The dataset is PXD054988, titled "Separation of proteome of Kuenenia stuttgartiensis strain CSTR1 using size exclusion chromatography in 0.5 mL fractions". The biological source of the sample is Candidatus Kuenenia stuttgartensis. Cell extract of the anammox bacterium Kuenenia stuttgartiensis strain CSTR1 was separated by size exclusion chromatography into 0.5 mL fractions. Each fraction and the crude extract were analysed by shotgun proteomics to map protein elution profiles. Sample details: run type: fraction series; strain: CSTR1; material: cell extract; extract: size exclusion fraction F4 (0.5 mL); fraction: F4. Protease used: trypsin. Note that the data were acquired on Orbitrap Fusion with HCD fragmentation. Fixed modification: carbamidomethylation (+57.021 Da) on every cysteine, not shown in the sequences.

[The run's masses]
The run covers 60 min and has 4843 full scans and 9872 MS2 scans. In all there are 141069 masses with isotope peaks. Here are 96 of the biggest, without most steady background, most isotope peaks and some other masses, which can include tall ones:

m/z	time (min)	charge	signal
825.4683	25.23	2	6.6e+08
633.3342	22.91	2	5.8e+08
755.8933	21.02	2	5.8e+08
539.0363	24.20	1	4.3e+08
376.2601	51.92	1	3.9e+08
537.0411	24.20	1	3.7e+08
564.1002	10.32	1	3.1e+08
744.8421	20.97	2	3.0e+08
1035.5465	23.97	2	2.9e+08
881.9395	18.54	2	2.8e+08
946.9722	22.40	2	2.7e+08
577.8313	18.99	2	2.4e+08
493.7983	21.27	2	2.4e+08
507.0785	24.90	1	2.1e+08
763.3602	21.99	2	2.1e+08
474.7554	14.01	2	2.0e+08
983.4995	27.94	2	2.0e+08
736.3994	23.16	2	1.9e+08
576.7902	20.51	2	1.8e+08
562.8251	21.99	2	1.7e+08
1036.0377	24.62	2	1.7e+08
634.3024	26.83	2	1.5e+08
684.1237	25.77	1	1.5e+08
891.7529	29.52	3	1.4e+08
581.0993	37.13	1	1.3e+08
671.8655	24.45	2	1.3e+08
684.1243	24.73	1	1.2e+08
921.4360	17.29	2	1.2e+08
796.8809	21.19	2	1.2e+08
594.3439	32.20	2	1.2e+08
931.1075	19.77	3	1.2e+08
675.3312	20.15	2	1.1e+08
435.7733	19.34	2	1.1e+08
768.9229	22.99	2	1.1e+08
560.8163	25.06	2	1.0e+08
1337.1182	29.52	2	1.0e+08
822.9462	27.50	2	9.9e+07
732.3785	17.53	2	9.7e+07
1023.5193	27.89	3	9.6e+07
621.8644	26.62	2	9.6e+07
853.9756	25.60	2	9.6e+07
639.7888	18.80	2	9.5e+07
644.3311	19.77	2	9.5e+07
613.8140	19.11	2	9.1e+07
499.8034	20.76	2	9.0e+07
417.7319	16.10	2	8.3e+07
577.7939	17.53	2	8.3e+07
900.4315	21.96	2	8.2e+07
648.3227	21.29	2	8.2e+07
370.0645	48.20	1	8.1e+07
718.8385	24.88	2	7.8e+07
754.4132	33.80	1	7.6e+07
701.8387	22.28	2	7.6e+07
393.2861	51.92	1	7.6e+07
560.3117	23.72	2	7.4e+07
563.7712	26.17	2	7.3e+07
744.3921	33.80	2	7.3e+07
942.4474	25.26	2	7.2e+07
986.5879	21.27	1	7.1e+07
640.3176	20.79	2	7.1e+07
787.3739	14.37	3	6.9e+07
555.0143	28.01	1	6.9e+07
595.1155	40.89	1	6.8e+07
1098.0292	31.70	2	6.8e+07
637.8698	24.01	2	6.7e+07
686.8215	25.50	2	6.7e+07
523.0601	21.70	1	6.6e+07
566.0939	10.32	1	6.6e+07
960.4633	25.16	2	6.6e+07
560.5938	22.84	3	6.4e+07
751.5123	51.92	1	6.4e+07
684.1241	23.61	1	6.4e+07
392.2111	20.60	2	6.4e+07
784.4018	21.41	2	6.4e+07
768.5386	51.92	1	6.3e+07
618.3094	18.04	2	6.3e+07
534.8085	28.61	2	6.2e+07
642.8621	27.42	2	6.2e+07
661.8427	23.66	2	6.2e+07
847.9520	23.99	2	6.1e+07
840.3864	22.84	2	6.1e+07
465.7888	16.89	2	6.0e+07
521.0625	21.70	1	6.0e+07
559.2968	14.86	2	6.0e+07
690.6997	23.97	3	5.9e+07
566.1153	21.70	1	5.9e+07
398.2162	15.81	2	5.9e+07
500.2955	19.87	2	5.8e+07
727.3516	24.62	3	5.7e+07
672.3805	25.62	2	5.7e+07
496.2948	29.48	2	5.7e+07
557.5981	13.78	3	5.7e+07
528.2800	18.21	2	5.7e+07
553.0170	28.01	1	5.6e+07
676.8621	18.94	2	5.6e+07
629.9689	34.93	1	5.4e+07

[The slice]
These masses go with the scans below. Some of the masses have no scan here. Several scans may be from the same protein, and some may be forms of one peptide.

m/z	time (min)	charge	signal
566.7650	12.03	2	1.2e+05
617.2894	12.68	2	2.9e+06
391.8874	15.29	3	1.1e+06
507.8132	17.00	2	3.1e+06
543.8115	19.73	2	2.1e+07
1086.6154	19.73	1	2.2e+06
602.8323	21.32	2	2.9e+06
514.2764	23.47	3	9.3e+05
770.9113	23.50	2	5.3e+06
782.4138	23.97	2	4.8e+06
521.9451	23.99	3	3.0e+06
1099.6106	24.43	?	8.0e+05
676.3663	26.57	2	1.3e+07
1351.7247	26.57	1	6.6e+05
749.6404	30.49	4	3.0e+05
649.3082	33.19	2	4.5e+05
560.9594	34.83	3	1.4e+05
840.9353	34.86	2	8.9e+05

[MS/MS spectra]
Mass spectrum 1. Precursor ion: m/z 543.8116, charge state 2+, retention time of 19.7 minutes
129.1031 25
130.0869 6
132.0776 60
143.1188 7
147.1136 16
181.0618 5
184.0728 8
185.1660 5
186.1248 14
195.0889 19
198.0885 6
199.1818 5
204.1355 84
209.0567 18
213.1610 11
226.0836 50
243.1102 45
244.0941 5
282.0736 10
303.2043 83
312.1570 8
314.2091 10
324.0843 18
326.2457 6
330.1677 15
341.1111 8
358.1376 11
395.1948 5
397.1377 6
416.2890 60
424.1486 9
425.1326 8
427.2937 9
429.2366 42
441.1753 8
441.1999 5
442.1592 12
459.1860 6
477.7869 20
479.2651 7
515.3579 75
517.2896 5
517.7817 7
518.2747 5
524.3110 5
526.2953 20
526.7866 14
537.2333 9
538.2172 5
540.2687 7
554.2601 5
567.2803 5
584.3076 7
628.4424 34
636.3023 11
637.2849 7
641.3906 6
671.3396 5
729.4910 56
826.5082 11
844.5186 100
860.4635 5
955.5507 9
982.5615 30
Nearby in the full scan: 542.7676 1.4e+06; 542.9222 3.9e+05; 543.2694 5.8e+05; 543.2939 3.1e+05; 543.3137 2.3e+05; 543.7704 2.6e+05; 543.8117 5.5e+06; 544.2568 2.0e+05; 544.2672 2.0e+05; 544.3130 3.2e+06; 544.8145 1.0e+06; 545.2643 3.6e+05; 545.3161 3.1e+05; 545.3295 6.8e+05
Best candidate: NQDTIVIVGK
Certainty: 99%
Other possibilities: -
Source protein: Probable cytosol aminopeptidase (pepA, Q1Q646, Kuenenia stuttgartiensis)
What each peak is:
  129.1031 y1-H2O
  130.0869 y1-NH3
  147.1136 y1
  185.1660 internal IV-CO
  186.1248 y2-H2O
  204.1355 y2
  213.1610 internal IV
  226.0836 b2-NH3
  243.1102 b2
  244.0941 internal QD
  303.2043 y3
  312.1570 internal DTI-H2O
  314.2091 internal TIV
  326.2457 internal IVI
  330.1677 internal DTI
  341.1111 b3-NH3
  358.1376 b3
  416.2890 y4
  427.2937 internal TIVI
  429.2366 internal DTIV
  441.1753 b4-H2O
  442.1592 b4-NH3
  459.1860 b4
  477.7869 y9-H2O(2+)
  515.3579 y5
  554.2601 b5-H2O
  628.4424 y6
  671.3396 b6
  729.4910 y7
  826.5082 y8-H2O
  844.5186 y8
  955.5507 y9-NH3

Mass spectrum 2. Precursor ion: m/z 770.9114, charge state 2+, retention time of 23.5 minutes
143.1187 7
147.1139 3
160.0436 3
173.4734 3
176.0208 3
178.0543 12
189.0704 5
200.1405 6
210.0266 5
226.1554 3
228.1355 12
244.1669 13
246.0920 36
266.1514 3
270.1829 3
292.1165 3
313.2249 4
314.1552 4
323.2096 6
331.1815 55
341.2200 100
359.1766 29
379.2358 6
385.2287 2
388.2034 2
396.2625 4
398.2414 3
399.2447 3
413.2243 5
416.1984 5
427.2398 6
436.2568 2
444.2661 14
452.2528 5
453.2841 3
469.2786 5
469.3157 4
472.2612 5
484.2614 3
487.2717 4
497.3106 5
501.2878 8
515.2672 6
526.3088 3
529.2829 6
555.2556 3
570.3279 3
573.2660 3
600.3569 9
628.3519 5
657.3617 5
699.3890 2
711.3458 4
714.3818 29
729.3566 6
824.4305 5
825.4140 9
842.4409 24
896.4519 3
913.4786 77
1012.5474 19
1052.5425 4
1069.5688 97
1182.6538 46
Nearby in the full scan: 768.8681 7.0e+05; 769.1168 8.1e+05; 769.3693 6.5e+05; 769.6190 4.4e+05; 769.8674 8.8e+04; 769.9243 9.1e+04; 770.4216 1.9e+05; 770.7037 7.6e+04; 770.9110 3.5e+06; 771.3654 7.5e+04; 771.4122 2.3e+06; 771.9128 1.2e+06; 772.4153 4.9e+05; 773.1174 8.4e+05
Best candidate: MGGILGVAQGSTQPPK
Certainty: 99%
Other possibilities: -
Source protein: Probable cytosol aminopeptidase (pepA, Q1Q646, Kuenenia stuttgartiensis)
What each peak is:
  147.1139 y1
  189.0704 b2
  226.1554 y2-H2O
  228.1355 internal GGI
  244.1669 y2
  246.0920 b3
  270.1829 internal LGV
  323.2096 y3-H2O
  331.1815 a4
  341.2200 y3
  359.1766 b4
  444.2661 a5
  452.2528 y4-NH3
  469.2786 y4
  472.2612 b5
  501.2878 a6
  529.2829 b6
  570.3279 y5
  600.3569 a7
  628.3519 b7
  657.3617 y6
  699.3890 b8
  714.3818 y7
  824.4305 y8-H2O
  825.4140 y8-NH3
  842.4409 y8
  896.4519 y9-NH3
  913.4786 y9
  1012.5474 y10
  1052.5425 y11-NH3
  1069.5688 y11
  1182.6538 y12

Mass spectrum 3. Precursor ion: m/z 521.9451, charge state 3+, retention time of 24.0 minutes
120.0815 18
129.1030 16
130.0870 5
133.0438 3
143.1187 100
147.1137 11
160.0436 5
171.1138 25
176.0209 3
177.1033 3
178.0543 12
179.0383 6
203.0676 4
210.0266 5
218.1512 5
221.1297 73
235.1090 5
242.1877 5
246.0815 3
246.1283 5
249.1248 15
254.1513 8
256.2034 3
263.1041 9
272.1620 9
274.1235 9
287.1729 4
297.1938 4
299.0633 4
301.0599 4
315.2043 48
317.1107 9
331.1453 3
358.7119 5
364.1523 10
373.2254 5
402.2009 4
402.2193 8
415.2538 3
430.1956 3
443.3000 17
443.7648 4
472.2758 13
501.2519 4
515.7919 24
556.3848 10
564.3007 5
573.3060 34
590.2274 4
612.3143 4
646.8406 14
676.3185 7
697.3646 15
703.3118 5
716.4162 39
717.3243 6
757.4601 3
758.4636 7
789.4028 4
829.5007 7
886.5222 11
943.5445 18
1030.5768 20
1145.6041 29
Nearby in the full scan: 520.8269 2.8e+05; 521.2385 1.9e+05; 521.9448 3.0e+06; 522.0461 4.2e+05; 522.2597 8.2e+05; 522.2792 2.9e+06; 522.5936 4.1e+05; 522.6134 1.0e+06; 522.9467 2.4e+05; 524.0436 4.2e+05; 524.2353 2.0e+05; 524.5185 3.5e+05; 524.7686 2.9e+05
Best candidate: GITFDSGGICLKPAK
Certainty: 99%
Other possibilities: -
Source protein: Probable cytosol aminopeptidase (pepA, Q1Q646, Kuenenia stuttgartiensis)
What each peak is:
  120.0815 imm F
  129.1030 y1-H2O
  130.0870 y1-NH3
  133.0438 imm C(cam)
  143.1187 a2
  147.1137 y1
  171.1138 b2
  203.0676 internal DS
  218.1512 y2
  221.1297 internal TF-CO
  235.1090 internal FD-CO
  242.1877 internal LK
  246.1283 internal IC-CO
  249.1248 internal TF
  254.1513 b3-H2O
  263.1041 internal FD
  272.1620 b3
  274.1235 internal IC
  297.1938 y3-H2O
  315.2043 y3
  317.1107 internal DSGG
  331.1453 internal GIC
  358.7119 y6(2+)
  364.1523 internal TFD
  402.2193 internal CLK
  415.2538 y7(2+)
  443.3000 y4
  443.7648 y8(2+)
  472.2758 y9(2+)
  515.7919 y10(2+)
  556.3848 y5
  564.3007 y11-H2O(2+)
  573.3060 y11(2+)
  646.8406 y12(2+)
  697.3646 y13(2+)
  716.4162 y6
  717.3243 b8-H2O
  829.5007 y7
  886.5222 y8
  943.5445 y9
  1030.5768 y10
  1145.6041 y11

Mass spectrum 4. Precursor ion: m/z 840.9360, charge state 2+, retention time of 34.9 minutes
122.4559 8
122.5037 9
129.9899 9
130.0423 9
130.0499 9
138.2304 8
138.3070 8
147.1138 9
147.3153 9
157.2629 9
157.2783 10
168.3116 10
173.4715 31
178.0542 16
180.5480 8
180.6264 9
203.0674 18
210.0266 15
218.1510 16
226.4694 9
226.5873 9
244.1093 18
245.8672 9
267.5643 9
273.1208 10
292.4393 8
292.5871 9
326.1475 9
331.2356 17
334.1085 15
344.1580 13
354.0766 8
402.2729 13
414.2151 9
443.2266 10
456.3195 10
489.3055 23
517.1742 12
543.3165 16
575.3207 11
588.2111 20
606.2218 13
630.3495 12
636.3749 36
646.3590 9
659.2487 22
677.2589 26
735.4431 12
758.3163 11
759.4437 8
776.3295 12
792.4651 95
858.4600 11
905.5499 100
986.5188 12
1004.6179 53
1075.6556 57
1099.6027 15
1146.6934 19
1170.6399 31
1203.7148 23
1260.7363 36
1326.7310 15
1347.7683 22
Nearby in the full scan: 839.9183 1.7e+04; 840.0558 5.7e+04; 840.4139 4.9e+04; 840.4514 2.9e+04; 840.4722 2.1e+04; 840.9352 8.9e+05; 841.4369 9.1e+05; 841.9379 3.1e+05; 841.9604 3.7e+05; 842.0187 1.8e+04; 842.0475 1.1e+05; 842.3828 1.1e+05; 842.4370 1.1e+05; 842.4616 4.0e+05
Best candidate: SDMSGGAAVLGVFSALAK
Certainty: 99%
Other possibilities: -
Source protein: Probable cytosol aminopeptidase (pepA, Q1Q646, Kuenenia stuttgartiensis)
What each peak is:
  147.1138 y1
  203.0674 b2
  218.1510 y2
  273.1208 internal SGGA
  331.2356 y3
  334.1085 b3
  402.2729 y4
  489.3055 y5
  517.1742 b6-H2O
  588.2111 b7-H2O
  606.2218 b7
  636.3749 y6
  659.2487 b8-H2O
  677.2589 b8
  735.4431 y7
  758.3163 b9-H2O
  776.3295 b9
  792.4651 y8
  905.5499 y9
  1004.6179 y10
  1075.6556 y11
  1146.6934 y12
  1203.7148 y13
  1260.7363 y14
  1347.7683 y15

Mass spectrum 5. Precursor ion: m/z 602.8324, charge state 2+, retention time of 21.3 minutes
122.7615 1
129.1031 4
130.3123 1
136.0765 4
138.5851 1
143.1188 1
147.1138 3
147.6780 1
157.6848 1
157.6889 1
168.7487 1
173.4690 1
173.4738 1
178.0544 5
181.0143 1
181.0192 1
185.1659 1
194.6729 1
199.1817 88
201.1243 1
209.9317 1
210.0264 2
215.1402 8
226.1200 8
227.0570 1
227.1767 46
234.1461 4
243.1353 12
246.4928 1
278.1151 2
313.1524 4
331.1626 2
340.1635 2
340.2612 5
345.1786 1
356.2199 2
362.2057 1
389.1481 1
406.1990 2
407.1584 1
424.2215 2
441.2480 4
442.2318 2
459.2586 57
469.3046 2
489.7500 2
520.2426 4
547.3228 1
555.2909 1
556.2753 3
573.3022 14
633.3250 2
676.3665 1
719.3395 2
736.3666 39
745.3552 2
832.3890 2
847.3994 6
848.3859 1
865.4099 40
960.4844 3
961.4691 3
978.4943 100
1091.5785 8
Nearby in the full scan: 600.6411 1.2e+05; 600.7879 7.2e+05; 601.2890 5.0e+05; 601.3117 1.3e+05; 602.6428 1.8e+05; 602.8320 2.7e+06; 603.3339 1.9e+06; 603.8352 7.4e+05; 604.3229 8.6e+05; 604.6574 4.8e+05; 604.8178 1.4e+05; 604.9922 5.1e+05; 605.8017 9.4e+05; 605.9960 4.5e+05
Best candidate: IILEYNPQSK
Certainty: 99%
Other possibilities: -
Source protein: Probable cytosol aminopeptidase (pepA, Q1Q646, Kuenenia stuttgartiensis)
What each peak is:
  129.1031 y1-H2O
  136.0765 imm Y
  147.1138 y1
  199.1817 a2
  215.1402 internal LE-CO
  226.1200 internal PQ
  227.1767 b2
  234.1461 y2
  243.1353 internal LE
  278.1151 internal YN
  313.1524 internal PQS
  340.1635 internal NPQ
  340.2612 b3
  345.1786 y3-NH3
  356.2199 internal ILE
  362.2057 y3
  389.1481 internal EYN-H2O
  406.1990 internal LEY
  407.1584 internal EYN
  441.2480 y4-H2O
  442.2318 y4-NH3
  459.2586 y4
  469.3046 b4
  489.7500 y8(2+)
  520.2426 internal LEYN
  555.2909 y5-H2O
  556.2753 y5-NH3
  573.3022 y5
  719.3395 y6-NH3
  736.3666 y6
  847.3994 y7-H2O
  848.3859 y7-NH3
  865.4099 y7
  960.4844 y8-H2O
  961.4691 y8-NH3
  978.4943 y8
  1091.5785 y9

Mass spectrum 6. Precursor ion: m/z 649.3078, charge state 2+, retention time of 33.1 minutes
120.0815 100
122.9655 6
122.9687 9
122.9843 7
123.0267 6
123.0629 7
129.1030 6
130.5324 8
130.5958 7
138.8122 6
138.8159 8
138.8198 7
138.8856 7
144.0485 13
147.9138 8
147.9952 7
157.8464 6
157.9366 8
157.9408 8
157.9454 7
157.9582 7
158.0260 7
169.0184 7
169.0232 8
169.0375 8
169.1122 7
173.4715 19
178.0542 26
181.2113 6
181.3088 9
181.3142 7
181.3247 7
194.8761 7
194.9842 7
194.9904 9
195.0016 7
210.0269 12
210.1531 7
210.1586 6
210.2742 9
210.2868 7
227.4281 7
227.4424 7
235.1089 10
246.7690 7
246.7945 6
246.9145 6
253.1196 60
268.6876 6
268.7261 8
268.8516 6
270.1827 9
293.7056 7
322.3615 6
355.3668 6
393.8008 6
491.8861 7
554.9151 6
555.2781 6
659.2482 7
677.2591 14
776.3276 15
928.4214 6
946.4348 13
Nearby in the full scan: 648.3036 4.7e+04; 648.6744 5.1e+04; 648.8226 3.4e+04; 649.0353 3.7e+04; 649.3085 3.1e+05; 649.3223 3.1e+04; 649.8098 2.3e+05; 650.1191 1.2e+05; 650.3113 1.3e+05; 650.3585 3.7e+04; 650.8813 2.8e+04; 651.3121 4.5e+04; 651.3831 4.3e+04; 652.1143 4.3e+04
Compared with scan 4, the neutral mass is about 383.26 Da lighter. Shared peaks include scan 4's b8 and b9. Moved by the same mass: scan 4's y6 to 253.1196 (y2 here).
Best candidate: SDMSGGAAVLGVFS
Certainty: 80%
Other possibilities: -
Source protein: Probable cytosol aminopeptidase (pepA, Q1Q646, Kuenenia stuttgartiensis), if the peptide is right
What each peak is:
  120.0815 imm F
  235.1089 y2-H2O
  253.1196 y2
  270.1827 internal VLG
  659.2482 b8-H2O
  677.2591 b8
  776.3276 b9
  928.4214 b11-H2O
  946.4348 b11

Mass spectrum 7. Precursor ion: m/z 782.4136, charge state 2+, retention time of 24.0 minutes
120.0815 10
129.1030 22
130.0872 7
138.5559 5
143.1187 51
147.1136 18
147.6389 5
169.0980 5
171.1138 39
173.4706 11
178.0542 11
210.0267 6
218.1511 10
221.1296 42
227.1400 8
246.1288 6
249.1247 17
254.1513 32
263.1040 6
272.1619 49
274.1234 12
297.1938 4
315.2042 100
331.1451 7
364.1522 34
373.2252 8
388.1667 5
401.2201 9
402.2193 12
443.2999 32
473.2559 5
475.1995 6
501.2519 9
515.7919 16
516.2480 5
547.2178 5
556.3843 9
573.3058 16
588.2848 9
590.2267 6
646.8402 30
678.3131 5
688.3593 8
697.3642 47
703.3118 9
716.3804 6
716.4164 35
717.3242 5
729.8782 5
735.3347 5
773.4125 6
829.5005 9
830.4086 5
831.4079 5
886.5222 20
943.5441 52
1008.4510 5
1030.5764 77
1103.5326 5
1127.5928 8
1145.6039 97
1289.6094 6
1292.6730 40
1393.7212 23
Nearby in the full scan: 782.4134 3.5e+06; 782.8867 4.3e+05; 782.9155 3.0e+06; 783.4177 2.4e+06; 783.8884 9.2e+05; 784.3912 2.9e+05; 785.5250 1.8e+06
Same neutral mass as scan 3, at another charge and at about the same time. Recurring here: scan 3's y8, y9, y10, y10(2+), y11, y11(2+), y12(2+) and y13(2+).
Best candidate: GITFDSGGICLKPAK
Certainty: 99%
Other possibilities: -
Source protein: Probable cytosol aminopeptidase (pepA, Q1Q646, Kuenenia stuttgartiensis)
What each peak is:
  120.0815 imm F
  129.1030 y1-H2O
  130.0872 y1-NH3
  143.1187 a2
  147.1136 y1
  169.0980 internal PA
  171.1138 b2
  218.1511 y2
  221.1296 internal TF-CO
  246.1288 internal IC-CO
  249.1247 internal TF
  254.1513 b3-H2O
  263.1040 internal FD
  272.1619 b3
  274.1234 internal IC
  297.1938 y3-H2O
  315.2042 y3
  331.1451 internal GIC
  364.1522 internal TFD
  388.1667 internal GGIC
  401.2201 b4-H2O
  402.2193 internal CLK
  443.2999 y4
  515.7919 y10(2+)
  516.2480 b5-H2O
  556.3843 y5
  573.3058 y11(2+)
  646.8402 y12(2+)
  678.3131 b7
  688.3593 y13-H2O(2+)
  697.3642 y13(2+)
  716.4164 y6
  717.3242 b8-H2O
  735.3347 b8
  773.4125 p-H2O(2+)
  829.5005 y7
  830.4086 b9-H2O
  886.5222 y8
  943.5441 y9
  1008.4510 b10
  1030.5764 y10
  1103.5326 b11-H2O
  1127.5928 y11-H2O
  1145.6039 y11
  1292.6730 y12
  1393.7212 y13

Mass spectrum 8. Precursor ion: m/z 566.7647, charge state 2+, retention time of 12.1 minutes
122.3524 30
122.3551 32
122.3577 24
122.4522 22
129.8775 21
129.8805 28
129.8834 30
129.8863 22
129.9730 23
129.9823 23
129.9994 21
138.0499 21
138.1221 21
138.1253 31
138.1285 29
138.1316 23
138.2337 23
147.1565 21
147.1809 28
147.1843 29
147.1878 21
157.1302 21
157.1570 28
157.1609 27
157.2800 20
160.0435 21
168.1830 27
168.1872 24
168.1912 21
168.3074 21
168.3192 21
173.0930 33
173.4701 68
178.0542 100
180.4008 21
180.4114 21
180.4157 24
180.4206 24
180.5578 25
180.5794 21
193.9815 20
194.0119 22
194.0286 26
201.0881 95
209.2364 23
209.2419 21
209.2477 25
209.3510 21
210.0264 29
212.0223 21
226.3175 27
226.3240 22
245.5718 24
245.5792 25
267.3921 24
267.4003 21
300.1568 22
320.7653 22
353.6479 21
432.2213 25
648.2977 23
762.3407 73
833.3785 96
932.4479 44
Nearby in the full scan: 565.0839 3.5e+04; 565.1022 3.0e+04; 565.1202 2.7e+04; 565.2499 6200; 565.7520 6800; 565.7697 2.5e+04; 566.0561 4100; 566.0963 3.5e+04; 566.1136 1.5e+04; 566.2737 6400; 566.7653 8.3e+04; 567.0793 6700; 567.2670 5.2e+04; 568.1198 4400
Best candidate: AEVANTDAEGR
Certainty: 99%
Other possibilities: -
Source protein: Probable cytosol aminopeptidase (pepA, Q1Q646, Kuenenia stuttgartiensis)
What each peak is:
  173.0930 a2
  201.0881 b2
  300.1568 b3
  432.2213 y4
  648.2977 y6
  762.3407 y7
  833.3785 y8
  932.4479 y9

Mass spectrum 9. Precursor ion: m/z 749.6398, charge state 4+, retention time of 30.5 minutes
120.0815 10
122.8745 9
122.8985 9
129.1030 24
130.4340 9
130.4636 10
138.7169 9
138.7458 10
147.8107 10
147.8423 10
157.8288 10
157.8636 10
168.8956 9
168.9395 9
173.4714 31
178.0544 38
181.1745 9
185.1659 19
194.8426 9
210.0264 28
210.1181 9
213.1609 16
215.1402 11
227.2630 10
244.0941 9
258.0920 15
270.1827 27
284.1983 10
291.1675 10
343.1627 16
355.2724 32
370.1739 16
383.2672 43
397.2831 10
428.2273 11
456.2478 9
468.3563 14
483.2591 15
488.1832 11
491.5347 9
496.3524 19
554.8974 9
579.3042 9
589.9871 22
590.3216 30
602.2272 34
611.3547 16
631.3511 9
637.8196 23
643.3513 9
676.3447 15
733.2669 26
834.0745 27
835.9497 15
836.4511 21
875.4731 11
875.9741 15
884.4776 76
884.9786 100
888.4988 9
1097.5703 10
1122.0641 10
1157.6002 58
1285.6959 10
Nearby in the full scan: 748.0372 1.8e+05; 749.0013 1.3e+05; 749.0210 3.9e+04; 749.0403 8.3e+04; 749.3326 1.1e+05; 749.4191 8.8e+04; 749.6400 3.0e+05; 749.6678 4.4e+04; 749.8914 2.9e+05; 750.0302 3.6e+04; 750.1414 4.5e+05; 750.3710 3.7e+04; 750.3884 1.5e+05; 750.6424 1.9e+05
Best candidate: IVGLIPCTENMPGGSAIKPGDIVTFHSGK
Certainty: 99%
Other possibilities: -
Source protein: Probable cytosol aminopeptidase (pepA, Q1Q646, Kuenenia stuttgartiensis)
What each peak is:
  120.0815 imm F
  129.1030 y1-H2O
  185.1659 a2
  213.1609 b2
  270.1827 b3
  284.1983 internal GLI
  291.1675 y3
  355.2724 a4
  370.1739 internal PGGSA
  383.2672 b4
  428.2273 y4
  468.3563 a5
  483.2591 internal PGGSAI
  488.1832 internal PCTE
  496.3524 b5
  579.3042 y11(2+)
  589.9871 y18(3+)
  590.3216 y18(3+) 13C
  602.2272 internal PCTEN
  643.3513 y12(2+)
  676.3447 y6
  733.2669 internal PCTENM
  834.0745 y24(3+)
  835.9497 y17(2+)
  836.4511 y17(2+) 13C
  875.4731 y18-H2O(2+)
  875.9741 y18-H2O(2+) 13C
  884.4776 y18(2+)
  884.9786 y18(2+) 13C
  888.4988 y8
  1097.5703 b10
  1122.0641 y22(2+)
  1157.6002 y11
  1285.6959 y12

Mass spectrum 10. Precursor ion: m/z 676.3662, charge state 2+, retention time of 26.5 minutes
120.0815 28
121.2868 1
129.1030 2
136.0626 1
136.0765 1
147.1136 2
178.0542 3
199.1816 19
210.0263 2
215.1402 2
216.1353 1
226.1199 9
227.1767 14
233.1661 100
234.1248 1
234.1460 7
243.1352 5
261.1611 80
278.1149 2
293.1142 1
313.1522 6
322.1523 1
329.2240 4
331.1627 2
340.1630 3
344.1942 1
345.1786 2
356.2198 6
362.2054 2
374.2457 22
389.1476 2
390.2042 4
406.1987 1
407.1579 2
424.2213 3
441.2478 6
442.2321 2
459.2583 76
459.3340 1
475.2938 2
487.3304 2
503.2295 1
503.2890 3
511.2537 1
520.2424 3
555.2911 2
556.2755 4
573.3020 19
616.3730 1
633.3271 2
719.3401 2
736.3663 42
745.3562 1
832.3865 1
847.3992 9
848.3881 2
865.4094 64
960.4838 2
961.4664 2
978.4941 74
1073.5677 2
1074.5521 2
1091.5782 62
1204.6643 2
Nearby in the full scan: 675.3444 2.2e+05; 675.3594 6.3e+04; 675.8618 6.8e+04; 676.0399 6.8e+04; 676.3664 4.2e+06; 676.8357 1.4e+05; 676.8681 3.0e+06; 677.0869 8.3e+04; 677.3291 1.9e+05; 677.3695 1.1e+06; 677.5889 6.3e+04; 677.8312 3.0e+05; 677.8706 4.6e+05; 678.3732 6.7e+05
Against scan 5, this peptide measures about 147.07 Da heavier. Shared peaks include that scan's y2, y3, y4, y5, y6, y7, y8 and y9. Shifted by that mass: that scan's b2 to 374.2457 (b3 here), b3 to 487.3304 (b4 here), b4 to 616.3730 (b5 here).
Best candidate: FIILEYNPQSK
Certainty: 99%
Other possibilities: -
Source protein: Probable cytosol aminopeptidase (pepA, Q1Q646, Kuenenia stuttgartiensis)
What each peak is:
  120.0815 imm F
  129.1030 y1-H2O
  136.0765 imm Y
  147.1136 y1
  199.1816 internal II-CO
  215.1402 internal LE-CO
  216.1353 y2-H2O
  226.1199 internal PQ
  227.1767 internal II
  233.1661 a2
  234.1460 y2
  243.1352 internal LE
  261.1611 b2
  278.1149 internal YN
  293.1142 internal EY
  313.1522 internal PQS
  340.1630 internal NPQ
  344.1942 y3-H2O
  345.1786 y3-NH3
  356.2198 internal ILE
  362.2054 y3
  374.2457 b3
  389.1476 internal EYN-H2O
  406.1987 internal LEY
  407.1579 internal EYN
  441.2478 y4-H2O
  442.2321 y4-NH3
  459.2583 y4
  459.3340 a4
  487.3304 b4
  503.2295 internal YNPQ
  520.2424 internal LEYN
  555.2911 y5-H2O
  556.2755 y5-NH3
  573.3020 y5
  616.3730 b5
  719.3401 y6-NH3
  736.3663 y6
  847.3992 y7-H2O
  848.3881 y7-NH3
  865.4094 y7
  960.4838 y8-H2O
  961.4664 y8-NH3
  978.4941 y8
  1073.5677 y9-H2O
  1074.5521 y9-NH3
  1091.5782 y9
  1204.6643 y10

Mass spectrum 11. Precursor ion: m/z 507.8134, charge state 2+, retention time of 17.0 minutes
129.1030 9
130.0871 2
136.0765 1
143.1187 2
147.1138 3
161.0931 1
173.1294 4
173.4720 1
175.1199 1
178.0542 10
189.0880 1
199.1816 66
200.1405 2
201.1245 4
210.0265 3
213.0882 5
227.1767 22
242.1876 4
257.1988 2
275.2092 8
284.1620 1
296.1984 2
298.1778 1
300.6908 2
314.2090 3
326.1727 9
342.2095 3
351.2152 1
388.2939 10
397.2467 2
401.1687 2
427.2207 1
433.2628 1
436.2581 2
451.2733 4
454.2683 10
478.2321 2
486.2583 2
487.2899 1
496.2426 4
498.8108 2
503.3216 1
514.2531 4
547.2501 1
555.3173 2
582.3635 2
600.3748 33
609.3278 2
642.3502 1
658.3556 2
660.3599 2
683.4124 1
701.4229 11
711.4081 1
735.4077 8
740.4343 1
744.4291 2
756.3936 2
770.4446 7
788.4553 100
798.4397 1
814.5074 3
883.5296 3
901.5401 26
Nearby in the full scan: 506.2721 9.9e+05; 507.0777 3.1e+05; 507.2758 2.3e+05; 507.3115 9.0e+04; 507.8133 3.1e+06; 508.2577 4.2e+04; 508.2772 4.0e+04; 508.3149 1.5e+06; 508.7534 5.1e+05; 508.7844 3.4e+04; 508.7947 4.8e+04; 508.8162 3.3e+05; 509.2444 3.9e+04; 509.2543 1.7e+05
Best candidate: ILSTPDLKK
Certainty: 99%
Other possibilities: -
Source protein: Probable cytosol aminopeptidase (pepA, Q1Q646, Kuenenia stuttgartiensis)
What each peak is:
  129.1030 y1-H2O
  130.0871 y1-NH3
  147.1138 y1
  161.0931 internal ST-CO
  173.1294 internal LS-CO
  189.0880 internal ST
  199.1816 a2
  201.1245 internal LS
  213.0882 internal PD
  227.1767 b2
  242.1876 internal LK
  257.1988 y2-H2O
  275.2092 y2
  296.1984 b3-H2O
  300.6908 y5(2+)
  314.2090 b3
  326.1727 internal PDL
  342.2095 y6-H2O(2+)
  351.2152 y6(2+)
  388.2939 y3
  397.2467 b4-H2O
  401.1687 internal STPD
  427.2207 internal TPDL
  451.2733 y8(2+)
  454.2683 internal PDLK
  498.8108 p-H2O(2+)
  503.3216 y4
  582.3635 y5-H2O
  600.3748 y5
  609.3278 b6-H2O
  683.4124 y6-H2O
  701.4229 y6
  770.4446 y7-H2O
  788.4553 y7
  883.5296 y8-H2O
  901.5401 y8

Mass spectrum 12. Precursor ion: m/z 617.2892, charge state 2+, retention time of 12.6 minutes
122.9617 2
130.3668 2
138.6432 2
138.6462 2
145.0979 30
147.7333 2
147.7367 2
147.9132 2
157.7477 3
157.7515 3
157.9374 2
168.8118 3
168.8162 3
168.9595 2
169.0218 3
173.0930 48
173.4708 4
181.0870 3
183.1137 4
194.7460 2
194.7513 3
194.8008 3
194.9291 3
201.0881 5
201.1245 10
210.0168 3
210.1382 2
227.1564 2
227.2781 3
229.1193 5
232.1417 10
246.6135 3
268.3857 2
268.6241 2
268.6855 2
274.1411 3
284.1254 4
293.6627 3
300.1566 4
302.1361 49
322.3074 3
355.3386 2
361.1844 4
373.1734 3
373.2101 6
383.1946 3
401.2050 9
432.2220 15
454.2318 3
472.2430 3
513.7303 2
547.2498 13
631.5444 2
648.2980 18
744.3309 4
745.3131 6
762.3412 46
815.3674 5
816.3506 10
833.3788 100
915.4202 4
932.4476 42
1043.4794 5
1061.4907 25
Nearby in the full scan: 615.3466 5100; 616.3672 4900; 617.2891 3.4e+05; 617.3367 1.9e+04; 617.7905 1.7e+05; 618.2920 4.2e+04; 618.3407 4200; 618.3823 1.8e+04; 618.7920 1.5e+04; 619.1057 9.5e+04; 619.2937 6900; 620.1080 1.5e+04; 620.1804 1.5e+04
Against scan 8, this peptide measures about 101.05 Da heavier. The peaks in common include that scan's y4, y6, y7, y8 and y9. Moved by the same mass: that scan's b2 to 302.1361 (b3 here), b3 to 401.2050 (b4 here).
Best candidate: TAEVANTDAEGR
Certainty: 99%
Other possibilities: -
Source protein: Probable cytosol aminopeptidase (pepA, Q1Q646, Kuenenia stuttgartiensis)
What each peak is:
  145.0979 a2
  173.0930 b2
  201.0881 internal AE
  201.1245 internal EV-CO
  229.1193 internal EV
  232.1417 y2
  274.1411 a3
  284.1254 b3-H2O
  300.1566 internal AEV
  302.1361 b3
  361.1844 y3
  373.2101 a4
  383.1946 b4-H2O
  401.2050 b4
  432.2220 y4
  454.2318 b5-H2O
  472.2430 b5
  547.2498 y5
  648.2980 y6
  744.3309 y7-H2O
  745.3131 y7-NH3
  762.3412 y7
  815.3674 y8-H2O
  816.3506 y8-NH3
  833.3788 y8
  915.4202 y9-NH3
  932.4476 y9
  1043.4794 y10-H2O
  1061.4907 y10

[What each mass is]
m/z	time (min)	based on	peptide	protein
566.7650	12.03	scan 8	AEVANTDAEGR	pepA
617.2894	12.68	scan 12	TAEVANTDAEGR	pepA
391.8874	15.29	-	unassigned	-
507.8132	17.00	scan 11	ILSTPDLKK	pepA
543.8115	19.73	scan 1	NQDTIVIVGK	pepA
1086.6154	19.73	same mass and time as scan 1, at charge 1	NQDTIVIVGK	pepA
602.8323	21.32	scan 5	IILEYNPQSK	pepA
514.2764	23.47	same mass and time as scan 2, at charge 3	MGGILGVAQGSTQPPK	pepA
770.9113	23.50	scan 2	MGGILGVAQGSTQPPK	pepA
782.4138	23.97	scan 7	GITFDSGGICLKPAK	pepA
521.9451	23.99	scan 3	GITFDSGGICLKPAK	pepA
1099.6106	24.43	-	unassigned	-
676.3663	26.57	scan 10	FIILEYNPQSK	pepA
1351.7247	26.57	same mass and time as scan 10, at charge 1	FIILEYNPQSK	pepA
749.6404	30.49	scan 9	IVGLIPCTENMPGGSAIKPGDIVTFHSGK	pepA
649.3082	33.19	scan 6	SDMSGGAAVLGVFS (uncertain)	pepA, if the peptide is right
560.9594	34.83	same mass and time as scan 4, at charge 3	SDMSGGAAVLGVFSALAK	pepA
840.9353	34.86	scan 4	SDMSGGAAVLGVFSALAK	pepA

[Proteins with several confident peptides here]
- Scans 1, 2, 3, 4, 5, 7, 8, 9, 10, 11 and 12: 10 peptides of Probable cytosol aminopeptidase (pepA, Q1Q646, Kuenenia stuttgartiensis). These scans cover residues 221-229, 232-283, 290-307 and 314-354 of its 505 residues. Scan 6 may belong here too.